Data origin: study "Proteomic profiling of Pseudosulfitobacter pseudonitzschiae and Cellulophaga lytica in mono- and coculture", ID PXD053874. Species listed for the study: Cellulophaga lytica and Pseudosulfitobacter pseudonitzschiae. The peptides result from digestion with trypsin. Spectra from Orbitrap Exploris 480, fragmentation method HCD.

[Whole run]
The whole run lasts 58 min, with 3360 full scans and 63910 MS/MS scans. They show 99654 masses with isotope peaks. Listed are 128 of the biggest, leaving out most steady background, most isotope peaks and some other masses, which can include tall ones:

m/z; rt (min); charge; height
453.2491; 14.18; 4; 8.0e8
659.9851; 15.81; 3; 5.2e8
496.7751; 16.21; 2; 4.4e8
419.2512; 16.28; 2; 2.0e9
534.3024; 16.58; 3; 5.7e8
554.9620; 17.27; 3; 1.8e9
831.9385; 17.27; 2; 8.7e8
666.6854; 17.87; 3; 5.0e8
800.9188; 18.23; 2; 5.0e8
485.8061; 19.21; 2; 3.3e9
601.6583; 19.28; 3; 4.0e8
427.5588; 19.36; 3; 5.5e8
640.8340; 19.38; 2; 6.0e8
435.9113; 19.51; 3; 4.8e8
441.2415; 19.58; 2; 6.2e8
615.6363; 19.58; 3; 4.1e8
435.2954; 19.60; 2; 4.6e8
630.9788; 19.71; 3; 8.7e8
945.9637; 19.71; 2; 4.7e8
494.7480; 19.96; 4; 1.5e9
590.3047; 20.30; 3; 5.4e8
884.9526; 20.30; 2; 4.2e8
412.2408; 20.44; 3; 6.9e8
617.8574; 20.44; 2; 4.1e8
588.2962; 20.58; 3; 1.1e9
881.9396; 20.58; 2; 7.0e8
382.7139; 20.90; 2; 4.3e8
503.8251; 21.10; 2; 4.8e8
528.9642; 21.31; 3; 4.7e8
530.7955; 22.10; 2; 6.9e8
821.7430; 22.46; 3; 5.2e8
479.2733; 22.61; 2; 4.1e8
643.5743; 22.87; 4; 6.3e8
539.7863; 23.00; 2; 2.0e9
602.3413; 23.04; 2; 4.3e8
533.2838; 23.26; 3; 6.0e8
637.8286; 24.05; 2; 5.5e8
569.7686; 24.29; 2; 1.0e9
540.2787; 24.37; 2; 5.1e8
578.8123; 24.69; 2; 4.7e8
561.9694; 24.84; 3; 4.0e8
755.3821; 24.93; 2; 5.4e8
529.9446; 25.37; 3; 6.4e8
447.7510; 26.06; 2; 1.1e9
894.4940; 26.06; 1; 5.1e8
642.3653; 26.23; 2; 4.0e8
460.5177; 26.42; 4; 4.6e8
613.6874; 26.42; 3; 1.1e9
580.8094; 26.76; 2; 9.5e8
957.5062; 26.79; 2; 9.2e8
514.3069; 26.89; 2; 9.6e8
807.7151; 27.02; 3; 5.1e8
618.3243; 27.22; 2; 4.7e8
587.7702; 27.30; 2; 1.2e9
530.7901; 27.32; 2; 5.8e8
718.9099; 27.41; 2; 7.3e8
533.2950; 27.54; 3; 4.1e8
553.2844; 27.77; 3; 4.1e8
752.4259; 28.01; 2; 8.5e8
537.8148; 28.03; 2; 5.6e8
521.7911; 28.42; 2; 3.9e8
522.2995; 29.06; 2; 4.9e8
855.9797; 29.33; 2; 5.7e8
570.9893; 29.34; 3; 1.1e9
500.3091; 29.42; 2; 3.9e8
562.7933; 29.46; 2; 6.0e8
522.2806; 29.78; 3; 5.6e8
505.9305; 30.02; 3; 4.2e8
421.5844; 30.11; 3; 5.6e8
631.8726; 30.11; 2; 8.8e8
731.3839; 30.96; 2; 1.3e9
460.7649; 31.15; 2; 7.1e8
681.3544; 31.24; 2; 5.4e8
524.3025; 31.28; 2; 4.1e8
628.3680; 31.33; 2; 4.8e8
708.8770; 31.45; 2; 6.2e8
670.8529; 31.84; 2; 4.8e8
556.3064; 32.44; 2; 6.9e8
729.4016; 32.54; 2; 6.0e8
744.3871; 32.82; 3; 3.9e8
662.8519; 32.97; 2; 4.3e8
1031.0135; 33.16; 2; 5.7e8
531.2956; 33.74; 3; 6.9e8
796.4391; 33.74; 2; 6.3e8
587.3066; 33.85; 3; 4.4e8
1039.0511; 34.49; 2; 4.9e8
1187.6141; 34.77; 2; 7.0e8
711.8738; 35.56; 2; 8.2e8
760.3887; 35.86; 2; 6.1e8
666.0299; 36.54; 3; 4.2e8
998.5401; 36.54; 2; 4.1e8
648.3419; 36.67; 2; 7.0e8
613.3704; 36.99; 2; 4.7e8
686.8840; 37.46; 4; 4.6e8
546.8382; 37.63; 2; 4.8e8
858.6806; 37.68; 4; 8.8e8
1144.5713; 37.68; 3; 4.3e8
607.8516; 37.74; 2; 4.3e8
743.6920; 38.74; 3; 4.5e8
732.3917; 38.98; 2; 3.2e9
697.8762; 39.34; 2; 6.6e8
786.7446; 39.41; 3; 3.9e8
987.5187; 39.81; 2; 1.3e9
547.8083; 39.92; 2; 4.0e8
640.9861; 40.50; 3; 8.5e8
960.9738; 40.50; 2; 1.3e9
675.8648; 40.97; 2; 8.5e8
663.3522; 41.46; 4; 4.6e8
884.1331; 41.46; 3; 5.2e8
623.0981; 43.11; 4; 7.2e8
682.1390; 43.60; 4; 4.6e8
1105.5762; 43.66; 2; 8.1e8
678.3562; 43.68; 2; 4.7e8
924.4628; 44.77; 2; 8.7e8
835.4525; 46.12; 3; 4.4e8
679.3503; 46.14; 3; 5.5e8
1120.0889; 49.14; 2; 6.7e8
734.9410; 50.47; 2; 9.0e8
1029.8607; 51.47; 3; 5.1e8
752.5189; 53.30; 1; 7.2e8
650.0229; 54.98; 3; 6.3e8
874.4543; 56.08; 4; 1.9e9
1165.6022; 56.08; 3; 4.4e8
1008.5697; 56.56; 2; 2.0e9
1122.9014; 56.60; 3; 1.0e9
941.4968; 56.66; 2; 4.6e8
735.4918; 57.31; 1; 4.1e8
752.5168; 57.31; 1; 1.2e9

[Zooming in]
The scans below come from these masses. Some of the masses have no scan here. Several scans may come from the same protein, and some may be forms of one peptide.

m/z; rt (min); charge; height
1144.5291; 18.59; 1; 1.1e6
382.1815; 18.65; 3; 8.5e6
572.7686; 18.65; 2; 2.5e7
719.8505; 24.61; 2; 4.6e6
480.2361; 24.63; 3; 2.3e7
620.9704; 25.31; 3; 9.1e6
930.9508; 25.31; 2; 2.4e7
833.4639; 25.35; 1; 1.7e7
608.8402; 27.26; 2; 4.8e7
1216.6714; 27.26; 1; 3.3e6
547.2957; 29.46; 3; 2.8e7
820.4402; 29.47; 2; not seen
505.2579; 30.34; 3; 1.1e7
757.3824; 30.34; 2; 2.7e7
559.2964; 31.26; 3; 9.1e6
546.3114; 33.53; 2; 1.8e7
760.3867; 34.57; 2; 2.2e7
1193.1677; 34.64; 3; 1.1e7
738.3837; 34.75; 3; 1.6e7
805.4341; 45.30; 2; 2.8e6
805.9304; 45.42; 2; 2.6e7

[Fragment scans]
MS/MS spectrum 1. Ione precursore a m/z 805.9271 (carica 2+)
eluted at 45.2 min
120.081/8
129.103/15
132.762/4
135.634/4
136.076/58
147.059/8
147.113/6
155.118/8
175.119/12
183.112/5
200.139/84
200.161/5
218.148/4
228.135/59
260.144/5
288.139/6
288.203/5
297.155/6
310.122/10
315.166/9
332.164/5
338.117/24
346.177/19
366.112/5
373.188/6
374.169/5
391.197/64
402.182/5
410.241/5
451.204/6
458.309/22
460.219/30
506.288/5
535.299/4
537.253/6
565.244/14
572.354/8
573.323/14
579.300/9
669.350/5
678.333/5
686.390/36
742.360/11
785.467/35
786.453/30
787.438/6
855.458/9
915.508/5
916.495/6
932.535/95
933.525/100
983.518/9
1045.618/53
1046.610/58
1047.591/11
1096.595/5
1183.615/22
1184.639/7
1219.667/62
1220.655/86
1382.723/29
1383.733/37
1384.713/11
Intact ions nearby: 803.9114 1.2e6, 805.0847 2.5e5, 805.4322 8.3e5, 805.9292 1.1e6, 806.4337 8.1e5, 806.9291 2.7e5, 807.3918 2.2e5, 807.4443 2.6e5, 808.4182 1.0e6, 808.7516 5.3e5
Rank 1: NLYC[+71.0371]IFVNNGLLR as its M+1 isotope
Probability correct: 85%
What each peak is:
120.081 → immonium F
136.076 → immonium Y
175.119 → y1
200.139 → a2
228.135 → b2
260.144 → int(C[+71.0371]I-CO)
288.139 → int(C[+71.0371]I)
288.203 → y2
310.122 → int(YC[+71.0371]-CO)
338.117 → int(YC[+71.0371])
373.188 → b3-H2O
374.169 → b3-NH3
391.197 → b3
451.204 → int(LYC[+71.0371])
458.309 → y4
537.253 → a4
565.244 → b4
572.354 → y5
678.333 → b5
686.390 → y6
785.467 → y7
915.508 → y8-NH3
932.535 → y8
1045.618 → y9
1219.667 → y10
1382.723 → y11
1383.733 → y11 iso1

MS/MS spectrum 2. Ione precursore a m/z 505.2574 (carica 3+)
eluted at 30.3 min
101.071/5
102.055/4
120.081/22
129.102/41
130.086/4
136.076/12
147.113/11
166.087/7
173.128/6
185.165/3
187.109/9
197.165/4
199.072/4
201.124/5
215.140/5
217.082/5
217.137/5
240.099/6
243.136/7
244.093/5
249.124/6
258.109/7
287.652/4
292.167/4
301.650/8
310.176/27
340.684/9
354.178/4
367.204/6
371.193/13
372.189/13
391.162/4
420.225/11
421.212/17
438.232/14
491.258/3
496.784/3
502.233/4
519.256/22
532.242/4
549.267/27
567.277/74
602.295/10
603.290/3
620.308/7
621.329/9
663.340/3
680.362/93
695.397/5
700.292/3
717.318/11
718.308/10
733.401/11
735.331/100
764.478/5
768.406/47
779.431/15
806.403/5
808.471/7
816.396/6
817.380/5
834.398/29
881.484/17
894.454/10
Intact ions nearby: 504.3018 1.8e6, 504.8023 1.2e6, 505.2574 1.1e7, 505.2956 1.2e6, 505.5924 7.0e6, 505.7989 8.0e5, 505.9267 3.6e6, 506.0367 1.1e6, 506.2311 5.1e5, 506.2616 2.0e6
Rank 1: KNEFTDVLEQYK
Probability correct: 99%
What each peak is:
101.071 → immonium Q
102.055 → immonium E
120.081 → immonium F
129.102 → y1-H2O
130.086 → y1-NH3
136.076 → immonium Y
147.113 → y1
199.072 → int(TD-H2O)
215.140 → int(LE-CO)
217.082 → int(TD)
240.099 → int(EQ-H2O)
243.136 → int(LE)
244.093 → int(NE)
249.124 → int(FT)
258.109 → int(EQ)
292.167 → y2-H2O
301.650 → b5-H2O²⁺
310.176 → y2
340.684 → y5²⁺
354.178 → b3-H2O
371.193 → int(LEQ)
372.189 → b3
391.162 → int(NEF)
420.225 → y3-H2O
421.212 → y3-NH3
438.232 → y3
491.258 → a4
502.233 → b4-NH3
519.256 → b4
549.267 → y4-H2O
567.277 → y4
602.295 → b5-H2O
620.308 → b5
663.340 → y5-NH3
680.362 → y5
717.318 → b6-H2O
718.308 → b6-NH3
735.331 → b6
779.431 → y6
806.403 → a7
816.396 → b7-H2O
817.380 → b7-NH3
834.398 → b7
894.454 → y7

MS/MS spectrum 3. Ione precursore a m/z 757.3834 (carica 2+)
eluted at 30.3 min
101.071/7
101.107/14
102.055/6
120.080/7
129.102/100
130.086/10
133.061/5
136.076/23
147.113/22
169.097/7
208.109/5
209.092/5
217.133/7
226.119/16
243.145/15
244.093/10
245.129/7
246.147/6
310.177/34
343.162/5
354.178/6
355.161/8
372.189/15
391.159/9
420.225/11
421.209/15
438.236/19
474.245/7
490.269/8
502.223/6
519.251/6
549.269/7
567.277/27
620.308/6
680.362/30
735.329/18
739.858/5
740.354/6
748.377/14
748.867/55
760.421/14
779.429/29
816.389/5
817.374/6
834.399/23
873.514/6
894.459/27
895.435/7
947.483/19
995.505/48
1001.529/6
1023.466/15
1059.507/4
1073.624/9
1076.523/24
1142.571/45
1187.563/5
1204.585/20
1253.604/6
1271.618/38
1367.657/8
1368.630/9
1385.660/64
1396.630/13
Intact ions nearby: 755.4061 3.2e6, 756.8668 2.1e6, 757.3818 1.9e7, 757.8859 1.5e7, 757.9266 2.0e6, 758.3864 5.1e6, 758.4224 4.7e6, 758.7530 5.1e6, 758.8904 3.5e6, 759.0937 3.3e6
The same neutral mass as scan 2, in a different charge state and at about the same time. Recurring here: scan 2's b7, y1, y2, y3, y4, y5, y6 and y7.
Rank 1: KNEFTDVLEQYK
Probability correct: 99%
What each peak is:
101.071 → immonium Q
101.107 → a1
102.055 → immonium E
120.080 → immonium F
129.102 → y1-H2O
130.086 → y1-NH3
136.076 → immonium Y
147.113 → y1
226.119 → b2-NH3
243.145 → b2
244.093 → int(NE)
310.177 → y2
354.178 → b3-H2O
355.161 → b3-NH3
372.189 → b3
391.159 → int(NEF)
420.225 → y3-H2O
421.209 → y3-NH3
438.236 → y3
474.245 → b8²⁺
519.251 → b4
549.269 → y4-H2O
567.277 → y4
620.308 → b5
680.362 → y5
735.329 → b6
748.377 → prec-H2O²⁺
748.867 → prec-NH3²⁺
779.429 → y6
816.389 → b7-H2O
817.374 → b7-NH3
834.399 → b7
894.459 → y7
947.483 → b8
995.505 → y8
1059.507 → b9-NH3
1076.523 → b9
1142.571 → y9
1187.563 → b10-NH3
1204.585 → b10
1253.604 → y10-H2O
1271.618 → y10
1367.657 → b11
1368.630 → y11-NH3
1385.660 → y11

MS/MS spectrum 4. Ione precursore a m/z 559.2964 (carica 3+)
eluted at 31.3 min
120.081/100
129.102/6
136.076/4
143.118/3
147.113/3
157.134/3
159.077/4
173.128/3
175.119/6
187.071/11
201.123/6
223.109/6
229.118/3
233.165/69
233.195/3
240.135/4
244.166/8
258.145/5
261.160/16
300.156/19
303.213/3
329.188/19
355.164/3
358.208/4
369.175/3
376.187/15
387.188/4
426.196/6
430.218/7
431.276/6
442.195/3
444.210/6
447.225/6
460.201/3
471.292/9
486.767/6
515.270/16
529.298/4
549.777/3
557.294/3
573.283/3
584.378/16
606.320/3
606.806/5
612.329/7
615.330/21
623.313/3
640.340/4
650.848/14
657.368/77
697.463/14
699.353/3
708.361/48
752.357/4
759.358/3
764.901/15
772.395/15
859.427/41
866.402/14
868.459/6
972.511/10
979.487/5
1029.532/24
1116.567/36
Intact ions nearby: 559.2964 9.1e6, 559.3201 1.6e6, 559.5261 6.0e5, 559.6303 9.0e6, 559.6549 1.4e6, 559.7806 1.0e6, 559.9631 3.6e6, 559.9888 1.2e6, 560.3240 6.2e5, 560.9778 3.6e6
Rank 1: FLDALSGLSDPEQKR
Probability correct: 99%
What each peak is:
120.081 → immonium F
159.077 → int(DA-CO)
173.128 → int(LS-CO)
175.119 → y1
187.071 → int(DA)
201.123 → int(LS)
229.118 → int(LD)
233.165 → a2
240.135 → int(LSG-H2O)
258.145 → int(LSG)
261.160 → b2
300.156 → int(LDA)
303.213 → y2
329.188 → y5²⁺
355.164 → int(PEQ)
376.187 → b3
387.188 → int(DALS)
430.218 → y7²⁺
431.276 → y3
447.225 → b4
515.270 → y9²⁺
549.777 → y10-H2O²⁺
606.320 → y11-H2O²⁺
615.330 → y11²⁺
640.340 → y5-NH3
650.848 → y12²⁺
657.368 → y5
699.353 → y13-H2O²⁺
708.361 → y13²⁺
764.901 → y14²⁺
772.395 → y6
859.427 → y7
972.511 → y8
1029.532 → y9
1116.567 → b11

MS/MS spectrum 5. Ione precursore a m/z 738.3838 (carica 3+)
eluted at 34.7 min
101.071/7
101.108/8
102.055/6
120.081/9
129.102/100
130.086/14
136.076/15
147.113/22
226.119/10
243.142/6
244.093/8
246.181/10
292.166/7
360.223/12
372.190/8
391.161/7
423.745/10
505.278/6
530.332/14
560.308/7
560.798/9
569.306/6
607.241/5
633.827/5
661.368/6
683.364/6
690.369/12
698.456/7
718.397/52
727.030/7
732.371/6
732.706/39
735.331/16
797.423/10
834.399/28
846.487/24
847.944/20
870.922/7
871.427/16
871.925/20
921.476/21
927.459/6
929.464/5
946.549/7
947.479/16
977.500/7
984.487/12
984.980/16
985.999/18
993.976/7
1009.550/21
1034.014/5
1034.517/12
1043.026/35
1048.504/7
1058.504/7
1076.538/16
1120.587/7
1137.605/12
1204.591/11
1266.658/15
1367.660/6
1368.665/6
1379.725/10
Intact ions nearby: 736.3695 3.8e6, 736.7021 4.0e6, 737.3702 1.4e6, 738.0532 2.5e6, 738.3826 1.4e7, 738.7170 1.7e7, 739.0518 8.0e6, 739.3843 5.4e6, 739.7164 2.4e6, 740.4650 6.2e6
Relative to scan 3, the neutral mass is about 699.38 Da heavier. Shared peaks include that scan's b3, b6, b7, b8, b9, b10, b11 and y1. Shifted by that mass: scan 3's y2 to 1009.550 (y9 here), y3 to 1137.605 (y10 here), y4 to 1266.658 (y11 here), y5 to 1379.725 (y12 here).
Rank 1: KNEFTDVLEQYKGMGLNVK
Probability correct: 99%
What each peak is:
101.071 → immonium Q
101.108 → a1
102.055 → immonium E
120.081 → immonium F
129.102 → y1-H2O
130.086 → y1-NH3
136.076 → immonium Y
147.113 → y1
226.119 → b2-NH3
243.142 → b2
244.093 → int(NE)
246.181 → y2
292.166 → int(YK)
360.223 → y3
372.190 → b3
391.161 → int(NEF)
423.745 → y8²⁺
505.278 → y9²⁺
530.332 → y5
560.798 → y10-NH3²⁺
569.306 → y10²⁺
633.827 → y11²⁺
661.368 → y6
690.369 → y12²⁺
718.397 → y7
732.371 → prec-H2O³⁺
732.706 → prec-NH3³⁺
735.331 → b6
797.423 → y14²⁺
834.399 → b7
846.487 → y8
847.944 → y15²⁺
870.922 → b15²⁺
921.476 → y16²⁺
927.459 → b16²⁺
929.464 → b8-H2O
947.479 → b8
977.500 → y17-NH3²⁺
984.487 → b17²⁺
985.999 → y17²⁺
1009.550 → y9
1034.014 → b18²⁺
1034.517 → y18-NH3²⁺
1043.026 → y18²⁺
1058.504 → b9-H2O
1076.538 → b9
1120.587 → y10-NH3
1137.605 → y10
1204.591 → b10
1266.658 → y11
1367.660 → b11
1368.665 → b11 iso1
1379.725 → y12

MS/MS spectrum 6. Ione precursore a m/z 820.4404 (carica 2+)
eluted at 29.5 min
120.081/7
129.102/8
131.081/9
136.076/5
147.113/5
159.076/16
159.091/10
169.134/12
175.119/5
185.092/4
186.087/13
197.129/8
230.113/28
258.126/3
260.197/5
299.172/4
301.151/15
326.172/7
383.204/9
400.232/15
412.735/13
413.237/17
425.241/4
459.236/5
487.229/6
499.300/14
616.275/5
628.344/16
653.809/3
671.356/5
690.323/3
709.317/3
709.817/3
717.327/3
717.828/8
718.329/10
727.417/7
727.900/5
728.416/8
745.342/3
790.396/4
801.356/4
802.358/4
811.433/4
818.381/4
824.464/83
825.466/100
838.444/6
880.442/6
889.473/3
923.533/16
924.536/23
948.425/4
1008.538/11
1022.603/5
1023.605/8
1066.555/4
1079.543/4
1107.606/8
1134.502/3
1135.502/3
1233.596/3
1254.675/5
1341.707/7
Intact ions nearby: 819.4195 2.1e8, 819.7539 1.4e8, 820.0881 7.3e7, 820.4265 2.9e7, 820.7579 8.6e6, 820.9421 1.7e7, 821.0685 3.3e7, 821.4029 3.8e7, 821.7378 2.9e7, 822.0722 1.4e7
Rank 1: ANLSFVKENETFLK
Probability correct: 90%
What each peak is:
120.081 → immonium F
129.102 → y1-H2O
147.113 → y1
186.087 → b2
260.197 → y2
299.172 → b3
671.356 → y11²⁺
727.900 → y12²⁺
811.433 → prec-H2O²⁺
880.442 → y7
889.473 → b8
1008.538 → y8
1107.606 → y9
1254.675 → y10
1341.707 → y11
Likely also present: SAAAWEQGKFNNEVVPVEVPQR, 3+, precursor 819.09. Ions: b2 159.076, y1 175.119, b3 230.113, b4 301.151, y3 400.232, b5 487.229, y4 499.300, b6 616.275, y5 628.344, b8 801.356, y7 824.464, y8 923.533, y9 1022.603

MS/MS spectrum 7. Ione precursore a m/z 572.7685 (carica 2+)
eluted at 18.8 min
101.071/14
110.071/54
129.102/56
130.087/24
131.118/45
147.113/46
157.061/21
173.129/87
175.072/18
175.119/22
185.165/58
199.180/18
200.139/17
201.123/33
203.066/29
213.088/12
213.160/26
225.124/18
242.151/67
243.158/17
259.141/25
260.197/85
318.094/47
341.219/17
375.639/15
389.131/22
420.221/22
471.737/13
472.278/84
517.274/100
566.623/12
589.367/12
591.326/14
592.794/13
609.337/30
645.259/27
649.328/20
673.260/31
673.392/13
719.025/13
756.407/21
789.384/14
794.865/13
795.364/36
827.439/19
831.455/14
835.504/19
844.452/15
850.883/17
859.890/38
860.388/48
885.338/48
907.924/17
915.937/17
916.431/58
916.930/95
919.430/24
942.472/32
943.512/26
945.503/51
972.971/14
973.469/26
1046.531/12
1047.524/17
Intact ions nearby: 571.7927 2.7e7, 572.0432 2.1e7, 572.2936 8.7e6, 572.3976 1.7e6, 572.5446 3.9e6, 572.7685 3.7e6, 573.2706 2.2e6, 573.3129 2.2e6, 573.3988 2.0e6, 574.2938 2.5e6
Rank 1: SDDAFHPDLK
Probability correct: 99%
What each peak is:
110.071 → immonium H
129.102 → y1-H2O
130.087 → y1-NH3
147.113 → y1
175.072 → a2
203.066 → b2
260.197 → y2
318.094 → b3
389.131 → b4
471.737 → y8²⁺
472.278 → y4
591.326 → y5-H2O
609.337 → y5
645.259 → a6
673.260 → b6
756.407 → y6
827.439 → y7
885.338 → b8
942.472 → y8

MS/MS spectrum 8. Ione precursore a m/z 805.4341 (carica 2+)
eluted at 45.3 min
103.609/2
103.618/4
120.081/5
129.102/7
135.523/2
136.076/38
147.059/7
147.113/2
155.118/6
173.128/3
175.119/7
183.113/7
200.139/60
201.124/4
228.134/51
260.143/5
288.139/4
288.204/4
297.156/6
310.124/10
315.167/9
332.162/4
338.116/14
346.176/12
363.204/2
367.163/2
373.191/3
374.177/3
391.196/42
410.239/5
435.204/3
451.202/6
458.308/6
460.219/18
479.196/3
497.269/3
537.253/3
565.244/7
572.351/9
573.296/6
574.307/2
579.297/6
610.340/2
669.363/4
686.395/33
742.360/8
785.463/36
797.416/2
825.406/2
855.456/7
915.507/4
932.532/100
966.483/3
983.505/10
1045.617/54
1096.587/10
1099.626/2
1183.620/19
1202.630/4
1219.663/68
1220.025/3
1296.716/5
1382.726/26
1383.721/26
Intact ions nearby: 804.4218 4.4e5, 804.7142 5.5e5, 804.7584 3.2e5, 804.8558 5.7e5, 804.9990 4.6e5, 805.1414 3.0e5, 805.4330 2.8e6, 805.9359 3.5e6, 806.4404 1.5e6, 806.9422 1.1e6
Rank 1: NLYC[+71.0371]IFVNNGLLR
Probability correct: 90%
What each peak is:
120.081 → immonium F
136.076 → immonium Y
175.119 → y1
200.139 → a2
228.134 → b2
260.143 → int(C[+71.0371]I-CO)
288.139 → int(C[+71.0371]I)
288.204 → y2
310.124 → int(YC[+71.0371]-CO)
338.116 → int(YC[+71.0371])
363.204 → a3
373.191 → b3-H2O
391.196 → b3
435.204 → int(C[+71.0371]IF)
451.202 → int(LYC[+71.0371])
458.308 → y4
537.253 → a4
565.244 → b4
572.351 → y5
610.340 → y10²⁺
669.363 → y6-NH3
686.395 → y6
785.463 → y7
915.507 → y8-NH3
932.532 → y8
1045.617 → y9
1202.630 → y10-NH3
1219.663 → y10
1382.726 → y11
1383.721 → y11 iso1

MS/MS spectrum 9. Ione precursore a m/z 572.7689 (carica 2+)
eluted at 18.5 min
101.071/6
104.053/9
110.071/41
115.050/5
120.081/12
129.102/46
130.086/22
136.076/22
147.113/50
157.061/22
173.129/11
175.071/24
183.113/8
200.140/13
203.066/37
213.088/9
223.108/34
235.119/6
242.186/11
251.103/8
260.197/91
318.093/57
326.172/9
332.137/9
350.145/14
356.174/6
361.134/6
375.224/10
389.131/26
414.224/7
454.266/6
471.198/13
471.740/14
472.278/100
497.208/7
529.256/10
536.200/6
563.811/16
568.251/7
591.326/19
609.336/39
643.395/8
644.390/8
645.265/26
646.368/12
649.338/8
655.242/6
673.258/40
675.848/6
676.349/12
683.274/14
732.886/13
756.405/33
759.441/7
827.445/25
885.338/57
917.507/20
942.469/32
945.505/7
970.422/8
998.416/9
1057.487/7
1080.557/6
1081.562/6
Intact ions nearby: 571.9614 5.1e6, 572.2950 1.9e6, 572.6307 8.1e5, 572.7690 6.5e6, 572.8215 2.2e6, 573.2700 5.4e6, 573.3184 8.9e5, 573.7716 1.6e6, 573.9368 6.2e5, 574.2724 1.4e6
Same precursor as scan 7 and at about the same time. Shared peaks include that scan's y1, y2, y4, y5, y6, y7, y8 and y8²⁺.
Rank 1: SDDAFHPDLK
Probability correct: 99%
What each peak is:
110.071 → immonium H
120.081 → immonium F
129.102 → y1-H2O
130.086 → y1-NH3
147.113 → y1
175.071 → a2
203.066 → b2
213.088 → int(PD)
235.119 → int(HP)
242.186 → y2-H2O
260.197 → y2
318.093 → b3
326.172 → int(PDL)
350.145 → int(HPD)
356.174 → int(AFH)
361.134 → a4
375.224 → y3
389.131 → b4
414.224 → y7²⁺
454.266 → y4-H2O
471.198 → int(DAFH)
471.740 → y8²⁺
472.278 → y4
529.256 → y9²⁺
536.200 → b5
591.326 → y5-H2O
609.336 → y5
645.265 → a6
655.242 → b6-H2O
673.258 → b6
756.405 → y6
827.445 → y7
885.338 → b8
942.469 → y8
970.422 → a9
998.416 → b9
1057.487 → y9

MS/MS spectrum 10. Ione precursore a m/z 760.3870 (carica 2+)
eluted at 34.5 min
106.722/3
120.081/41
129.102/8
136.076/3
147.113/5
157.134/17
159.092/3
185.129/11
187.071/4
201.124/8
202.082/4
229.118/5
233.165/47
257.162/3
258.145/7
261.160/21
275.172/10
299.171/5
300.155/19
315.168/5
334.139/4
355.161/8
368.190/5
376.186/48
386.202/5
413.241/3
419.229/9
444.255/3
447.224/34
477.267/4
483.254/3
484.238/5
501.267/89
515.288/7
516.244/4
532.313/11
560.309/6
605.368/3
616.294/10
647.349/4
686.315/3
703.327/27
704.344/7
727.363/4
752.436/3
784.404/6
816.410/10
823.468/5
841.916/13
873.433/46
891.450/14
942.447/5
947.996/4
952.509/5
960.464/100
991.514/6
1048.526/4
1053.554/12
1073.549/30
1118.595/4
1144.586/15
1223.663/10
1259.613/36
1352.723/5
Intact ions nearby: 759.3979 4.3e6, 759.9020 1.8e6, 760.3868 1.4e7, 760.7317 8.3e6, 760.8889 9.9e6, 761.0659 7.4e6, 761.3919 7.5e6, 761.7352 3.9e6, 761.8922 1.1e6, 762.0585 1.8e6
Against scan 4, the neutral mass is about 156.11 Da lighter. The peaks in common include scan 4's b2, b3 and b4. Moved by the same mass: that scan's y3 to 275.172 (y2 here), y5 to 501.267 (y4 here), y6 to 616.294 (y5 here), y7 to 703.327 (y6 here), y8 to 816.410 (y7 here).
Rank 1: FLDALSGLSDPEQK
Probability correct: 99%
What each peak is:
120.081 → immonium F
129.102 → y1-H2O
147.113 → y1
187.071 → int(DA)
201.124 → int(LS)
229.118 → int(LD)
233.165 → a2
257.162 → y2-H2O
258.145 → y2-NH3
261.160 → b2
275.172 → y2
300.155 → int(LDA)
355.161 → int(PEQ)
376.186 → b3
386.202 → y3-H2O
413.241 → int(LDAL)
419.229 → a4
447.224 → b4
483.254 → y4-H2O
484.238 → y4-NH3
501.267 → y4
532.313 → a5
560.309 → b5
616.294 → y5
703.327 → y6
816.410 → y7
873.433 → y8
942.447 → y9-H2O
960.464 → y9
1073.549 → y10
1144.586 → y11
1259.613 → y12
Likely also present: ALNSLVDNTEGLTEAFKTTQK, 3+, precursor 760.73. Ions: b2 185.129, b3 299.171, y4 477.267, y6 752.436, y7 823.468, y8 952.509, y9 1053.554, y11 1223.663

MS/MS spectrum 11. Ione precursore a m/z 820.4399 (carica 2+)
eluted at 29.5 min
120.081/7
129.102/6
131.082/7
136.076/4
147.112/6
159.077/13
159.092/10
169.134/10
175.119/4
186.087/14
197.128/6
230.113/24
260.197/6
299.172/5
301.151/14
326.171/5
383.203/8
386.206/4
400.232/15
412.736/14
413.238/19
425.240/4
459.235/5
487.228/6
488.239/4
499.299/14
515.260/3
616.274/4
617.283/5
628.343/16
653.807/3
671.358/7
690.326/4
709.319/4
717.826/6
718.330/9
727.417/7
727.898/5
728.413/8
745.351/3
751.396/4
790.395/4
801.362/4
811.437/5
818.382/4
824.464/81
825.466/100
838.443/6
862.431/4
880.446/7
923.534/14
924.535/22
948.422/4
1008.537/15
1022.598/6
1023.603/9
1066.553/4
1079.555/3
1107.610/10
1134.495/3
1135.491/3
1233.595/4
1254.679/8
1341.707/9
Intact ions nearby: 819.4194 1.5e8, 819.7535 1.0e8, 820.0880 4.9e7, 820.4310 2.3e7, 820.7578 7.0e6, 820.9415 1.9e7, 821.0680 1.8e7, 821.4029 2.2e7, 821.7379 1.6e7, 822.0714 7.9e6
Same precursor as scan 6 and at about the same time. Recurring here: scan 6's y2, y7, y8, y9, y10, y11, y11²⁺ and y12²⁺.
Rank 1: ANLSFVKENETFLK
Probability correct: 99%
What each peak is:
120.081 → immonium F
129.102 → y1-H2O
147.112 → y1
186.087 → b2
260.197 → y2
299.172 → b3
386.206 → b4
515.260 → b5-H2O
671.358 → y11²⁺
727.898 → y12²⁺
751.396 → y6
811.437 → prec-H2O²⁺
862.431 → y7-H2O
880.446 → y7
1008.537 → y8
1107.610 → y9
1233.595 → b11
1254.679 → y10
1341.707 → y11
Likely also present: SAAAWEQGKFNNEVVPVEVPQR, 3+, precursor 819.09. Ions: b2 159.077, y1 175.119, b3 230.113, b4 301.151, y3 400.232, b5 487.228, y4 499.299, b6 616.274, y5 628.343, y7 824.464, y8 923.534, y9 1022.598

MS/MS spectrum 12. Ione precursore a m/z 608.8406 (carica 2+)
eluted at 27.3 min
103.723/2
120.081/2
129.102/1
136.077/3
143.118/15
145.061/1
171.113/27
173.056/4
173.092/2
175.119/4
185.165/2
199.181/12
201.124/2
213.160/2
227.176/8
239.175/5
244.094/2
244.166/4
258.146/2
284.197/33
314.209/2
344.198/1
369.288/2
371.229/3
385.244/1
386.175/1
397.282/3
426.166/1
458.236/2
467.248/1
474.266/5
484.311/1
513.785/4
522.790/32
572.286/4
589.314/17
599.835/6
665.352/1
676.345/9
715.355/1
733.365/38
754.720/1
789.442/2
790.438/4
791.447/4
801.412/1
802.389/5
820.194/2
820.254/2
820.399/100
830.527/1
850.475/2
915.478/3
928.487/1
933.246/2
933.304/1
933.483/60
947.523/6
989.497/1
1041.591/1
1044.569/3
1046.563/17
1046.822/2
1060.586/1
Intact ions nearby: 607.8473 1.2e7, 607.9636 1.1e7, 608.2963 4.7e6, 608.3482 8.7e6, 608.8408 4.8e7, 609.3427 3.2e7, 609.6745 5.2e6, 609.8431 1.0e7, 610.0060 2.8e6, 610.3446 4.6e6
Rank 1: AVILSGSPMSVR
Probability correct: 99%
What each peak is:
143.118 → a2
145.061 → int(SG)
171.113 → b2
175.119 → y1
185.165 → int(VI-CO)
199.181 → int(IL-CO)
201.124 → int(LS)
213.160 → int(VI)
227.176 → int(IL)
258.146 → int(LSG)
284.197 → b3
314.209 → int(ILS)
369.288 → a4
371.229 → int(ILSG)
397.282 → b4
458.236 → y9-H2O²⁺
467.248 → y9²⁺
484.311 → b5
572.286 → y5-NH3
589.314 → y5
599.835 → prec-H2O²⁺
676.345 → y6
715.355 → y7-H2O
733.365 → y7
802.389 → y8-H2O
820.399 → y8
915.478 → y9-H2O
933.483 → y9
1046.563 → y10

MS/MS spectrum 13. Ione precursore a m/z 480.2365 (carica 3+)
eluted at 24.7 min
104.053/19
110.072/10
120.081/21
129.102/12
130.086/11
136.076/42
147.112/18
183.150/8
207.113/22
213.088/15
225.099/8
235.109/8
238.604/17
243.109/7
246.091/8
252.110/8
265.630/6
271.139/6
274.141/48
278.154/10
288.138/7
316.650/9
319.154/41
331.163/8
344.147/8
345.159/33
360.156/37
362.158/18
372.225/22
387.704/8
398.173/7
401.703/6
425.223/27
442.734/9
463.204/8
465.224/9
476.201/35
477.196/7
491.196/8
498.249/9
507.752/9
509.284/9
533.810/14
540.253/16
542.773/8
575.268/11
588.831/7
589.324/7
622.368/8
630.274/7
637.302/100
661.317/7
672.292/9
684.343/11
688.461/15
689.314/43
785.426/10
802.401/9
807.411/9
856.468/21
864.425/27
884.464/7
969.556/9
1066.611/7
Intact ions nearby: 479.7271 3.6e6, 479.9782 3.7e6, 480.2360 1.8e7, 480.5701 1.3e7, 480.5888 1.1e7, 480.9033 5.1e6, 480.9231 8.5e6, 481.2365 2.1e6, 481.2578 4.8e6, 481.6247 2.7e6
Rank 1: SHHNVGGLPDFMK
Probability correct: 99%
What each peak is:
104.053 → immonium M
110.072 → immonium H
120.081 → immonium F
129.102 → y1-H2O
130.086 → y1-NH3
147.112 → y1
213.088 → int(PD)
225.099 → b2
238.604 → b4²⁺
252.110 → int(HN)
271.139 → int(NVG)
278.154 → y2
288.138 → b5²⁺
316.650 → b6²⁺
319.154 → y5²⁺
344.147 → b3-H2O
345.159 → b7²⁺
360.156 → int(PDF)
362.158 → b3
401.703 → b8²⁺
425.223 → y3
476.201 → b4
491.196 → int(PDFM)
540.253 → y4
575.268 → b5
637.302 → y5
661.317 → a7
672.292 → b7-NH3
689.314 → b7
802.401 → b8
807.411 → y7
864.425 → y8
Likely also present: MNQPLAYIHPGAK, 3+, precursor 480.59. Ions: b2 246.091, y4 372.225, y5 509.284, y6 622.368, y7 785.426, y8 856.468, y9 969.556, y10 1066.611

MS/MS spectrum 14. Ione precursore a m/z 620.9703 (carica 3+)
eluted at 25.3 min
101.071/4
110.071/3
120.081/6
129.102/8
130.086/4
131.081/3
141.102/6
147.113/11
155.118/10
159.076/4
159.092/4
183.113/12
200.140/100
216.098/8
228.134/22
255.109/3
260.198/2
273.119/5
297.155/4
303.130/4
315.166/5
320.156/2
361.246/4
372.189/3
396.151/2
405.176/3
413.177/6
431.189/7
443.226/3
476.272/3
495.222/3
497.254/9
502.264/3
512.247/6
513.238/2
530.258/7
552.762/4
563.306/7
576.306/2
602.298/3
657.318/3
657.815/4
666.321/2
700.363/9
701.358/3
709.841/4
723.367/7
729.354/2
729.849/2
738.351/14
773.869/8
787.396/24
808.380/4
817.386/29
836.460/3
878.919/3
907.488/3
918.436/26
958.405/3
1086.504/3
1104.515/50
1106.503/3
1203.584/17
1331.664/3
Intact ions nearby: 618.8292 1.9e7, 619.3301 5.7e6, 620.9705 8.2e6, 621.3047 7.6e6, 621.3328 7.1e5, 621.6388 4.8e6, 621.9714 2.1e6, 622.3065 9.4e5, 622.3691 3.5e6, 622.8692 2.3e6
Rank 1: NISAGSQVWMSHSDTIK
Probability correct: 99%
What each peak is:
101.071 → immonium Q
110.071 → immonium H
129.102 → y1-H2O
130.086 → y1-NH3
131.081 → int(SA-CO)
147.113 → y1
159.076 → int(SA)
159.092 → immonium W
200.140 → a2
216.098 → int(SQ)
228.134 → b2
255.109 → int(GSQ-H2O)
260.198 → y2
273.119 → int(GSQ)
297.155 → b3-H2O
303.130 → int(SAGS)
315.166 → b3
361.246 → y3
372.189 → int(GSQV)
443.226 → b5
476.272 → y4
502.264 → a6
512.247 → b6-H2O
530.258 → b6
552.762 → y9²⁺
563.306 → y5
602.298 → y10²⁺
657.318 → y11-H2O²⁺
657.815 → y11-NH3²⁺
666.321 → y11²⁺
700.363 → y6
709.841 → y12²⁺
729.354 → y13-H2O²⁺
729.849 → y13-H2O²⁺ iso1
738.351 → y13²⁺
773.869 → y14²⁺
787.396 → y7
808.380 → y15-H2O²⁺
817.386 → y15²⁺
918.436 → y8
1086.504 → y9-H2O
1104.515 → y9
1203.584 → y10

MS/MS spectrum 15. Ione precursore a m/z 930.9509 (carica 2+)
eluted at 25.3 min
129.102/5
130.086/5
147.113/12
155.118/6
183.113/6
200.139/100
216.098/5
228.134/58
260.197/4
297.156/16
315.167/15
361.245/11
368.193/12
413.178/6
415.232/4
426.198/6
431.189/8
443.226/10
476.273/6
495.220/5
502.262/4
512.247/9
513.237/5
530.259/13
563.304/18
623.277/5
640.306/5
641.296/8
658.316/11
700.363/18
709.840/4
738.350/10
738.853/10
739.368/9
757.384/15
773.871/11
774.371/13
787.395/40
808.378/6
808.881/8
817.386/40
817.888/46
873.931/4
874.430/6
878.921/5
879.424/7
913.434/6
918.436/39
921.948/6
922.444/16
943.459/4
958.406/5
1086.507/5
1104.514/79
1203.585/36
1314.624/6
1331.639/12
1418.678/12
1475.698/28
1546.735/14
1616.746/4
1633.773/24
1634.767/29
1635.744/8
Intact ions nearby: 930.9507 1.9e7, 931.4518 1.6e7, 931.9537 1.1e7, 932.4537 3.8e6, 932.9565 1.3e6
The same neutral mass as scan 14, at another charge and at about the same time. Recurring here: scan 14's y7, y8, y9, y10, y12²⁺, y13²⁺, y14²⁺ and y15²⁺.
Rank 1: NISAGSQVWMSHSDTIK
Probability correct: 99%
What each peak is:
129.102 → y1-H2O
130.086 → y1-NH3
147.113 → y1
200.139 → a2
216.098 → int(SQ)
228.134 → b2
260.197 → y2
297.156 → b3-H2O
315.167 → b3
361.245 → y3
368.193 → b4-H2O
415.232 → a5
426.198 → b5-NH3
443.226 → b5
476.273 → y4
502.262 → a6
512.247 → b6-H2O
530.259 → b6
563.304 → y5
640.306 → b7-H2O
641.296 → b7-NH3
658.316 → b7
700.363 → y6
709.840 → y12²⁺
738.350 → y13²⁺
738.853 → y13²⁺ iso1
739.368 → b8-H2O
757.384 → b8
773.871 → y14²⁺
774.371 → y14²⁺ iso1
787.395 → y7
808.378 → y15-H2O²⁺
808.881 → y15-H2O²⁺ iso1
817.386 → y15²⁺
817.888 → y15²⁺ iso1
873.931 → y16²⁺
874.430 → y16²⁺ iso1
918.436 → y8
921.948 → prec-H2O²⁺
922.444 → prec-NH3²⁺
943.459 → b9
1086.507 → y9-H2O
1104.514 → y9
1203.585 → y10
1314.624 → y11-NH3
1331.639 → y11
1418.678 → y12
1475.698 → y13
1546.735 → y14
1616.746 → y15-NH3
1633.773 → y15
1634.767 → y15 iso1

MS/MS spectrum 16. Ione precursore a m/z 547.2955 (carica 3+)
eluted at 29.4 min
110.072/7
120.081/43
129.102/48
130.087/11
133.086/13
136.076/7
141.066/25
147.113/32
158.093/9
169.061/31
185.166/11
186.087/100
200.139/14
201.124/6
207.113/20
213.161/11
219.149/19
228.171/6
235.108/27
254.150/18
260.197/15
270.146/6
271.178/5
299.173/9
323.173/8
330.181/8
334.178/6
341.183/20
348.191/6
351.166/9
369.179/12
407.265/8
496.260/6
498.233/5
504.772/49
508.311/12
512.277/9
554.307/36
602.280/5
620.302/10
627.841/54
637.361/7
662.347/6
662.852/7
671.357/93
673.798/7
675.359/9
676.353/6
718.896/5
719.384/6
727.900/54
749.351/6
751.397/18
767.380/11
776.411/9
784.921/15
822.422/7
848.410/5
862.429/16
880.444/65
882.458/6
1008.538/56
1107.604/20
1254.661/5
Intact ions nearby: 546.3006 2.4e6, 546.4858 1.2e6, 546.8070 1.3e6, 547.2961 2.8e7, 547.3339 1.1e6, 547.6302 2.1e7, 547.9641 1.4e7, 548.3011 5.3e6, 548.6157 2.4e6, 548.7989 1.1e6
The same neutral mass as scan 11, in a different charge state and at about the same time. The peaks in common include that scan's y1, y2, y6, y7, y8, y9, y11²⁺ and y12²⁺.
Rank 1: ANLSFVKENETFLK
Probability correct: 99%
What each peak is:
120.081 → immonium F
129.102 → y1-H2O
130.087 → y1-NH3
147.113 → y1
158.093 → a2
169.061 → b2-NH3
186.087 → b2
201.124 → int(LS)
207.113 → int(SF-CO)
228.171 → int(VK)
235.108 → int(SF)
260.197 → y2
271.178 → a3
299.173 → b3
330.181 → int(LSF-H2O)
334.178 → int(SFV)
348.191 → int(LSF)
369.179 → b4-NH3
407.265 → y3
496.260 → y8-NH3²⁺
504.772 → y8²⁺
508.311 → y4
554.307 → y9²⁺
627.841 → y10²⁺
637.361 → y5
662.347 → y11-H2O²⁺
662.852 → y11-H2O²⁺ iso1
671.357 → y11²⁺
718.896 → y12-H2O²⁺
719.384 → y12-NH3²⁺
727.900 → y12²⁺
751.397 → y6
776.411 → y13-NH3²⁺
784.921 → y13²⁺
862.429 → y7-H2O
880.444 → y7
1008.538 → y8
1107.604 → y9

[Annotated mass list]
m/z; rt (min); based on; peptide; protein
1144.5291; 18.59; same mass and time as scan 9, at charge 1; SDDAFHPDLK; guaA
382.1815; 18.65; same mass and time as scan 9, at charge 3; SDDAFHPDLK; guaA
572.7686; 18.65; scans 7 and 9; SDDAFHPDLK; guaA
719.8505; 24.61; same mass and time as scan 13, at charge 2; SHHNVGGLPDFMK; guaA
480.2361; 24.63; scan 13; SHHNVGGLPDFMK; guaA
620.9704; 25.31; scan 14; NISAGSQVWMSHSDTIK; guaA
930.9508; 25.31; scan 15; NISAGSQVWMSHSDTIK; guaA
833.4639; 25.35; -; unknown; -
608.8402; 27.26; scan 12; AVILSGSPMSVR; guaA
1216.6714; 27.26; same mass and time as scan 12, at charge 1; AVILSGSPMSVR; guaA
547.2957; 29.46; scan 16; ANLSFVKENETFLK; guaA
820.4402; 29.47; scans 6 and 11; ANLSFVKENETFLK; guaA
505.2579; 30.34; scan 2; KNEFTDVLEQYK; guaA
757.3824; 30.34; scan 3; KNEFTDVLEQYK; guaA
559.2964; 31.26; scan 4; FLDALSGLSDPEQKR; guaA
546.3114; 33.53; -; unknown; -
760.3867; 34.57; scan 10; FLDALSGLSDPEQK; guaA
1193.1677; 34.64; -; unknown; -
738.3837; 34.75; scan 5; KNEFTDVLEQYKGMGLNVK; guaA
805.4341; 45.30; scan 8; NLYC[+71.0371]IFVNNGLLR; guaA
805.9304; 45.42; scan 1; NLYC[+71.0371]IFVNNGLLR as its M+1 isotope; guaA

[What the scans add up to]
- Scans 1, 2, 3, 4, 5, 6, 7, 8, 9, 10, 11, 12, 13, 14, 15 and 16: 10 peptides of GMP synthase [glutamine-hydrolyzing] (guaA, F0RH22). These scans cover residues 47-68, 105-135, 241-272, 280-294 and 343-355 of its 511 residues.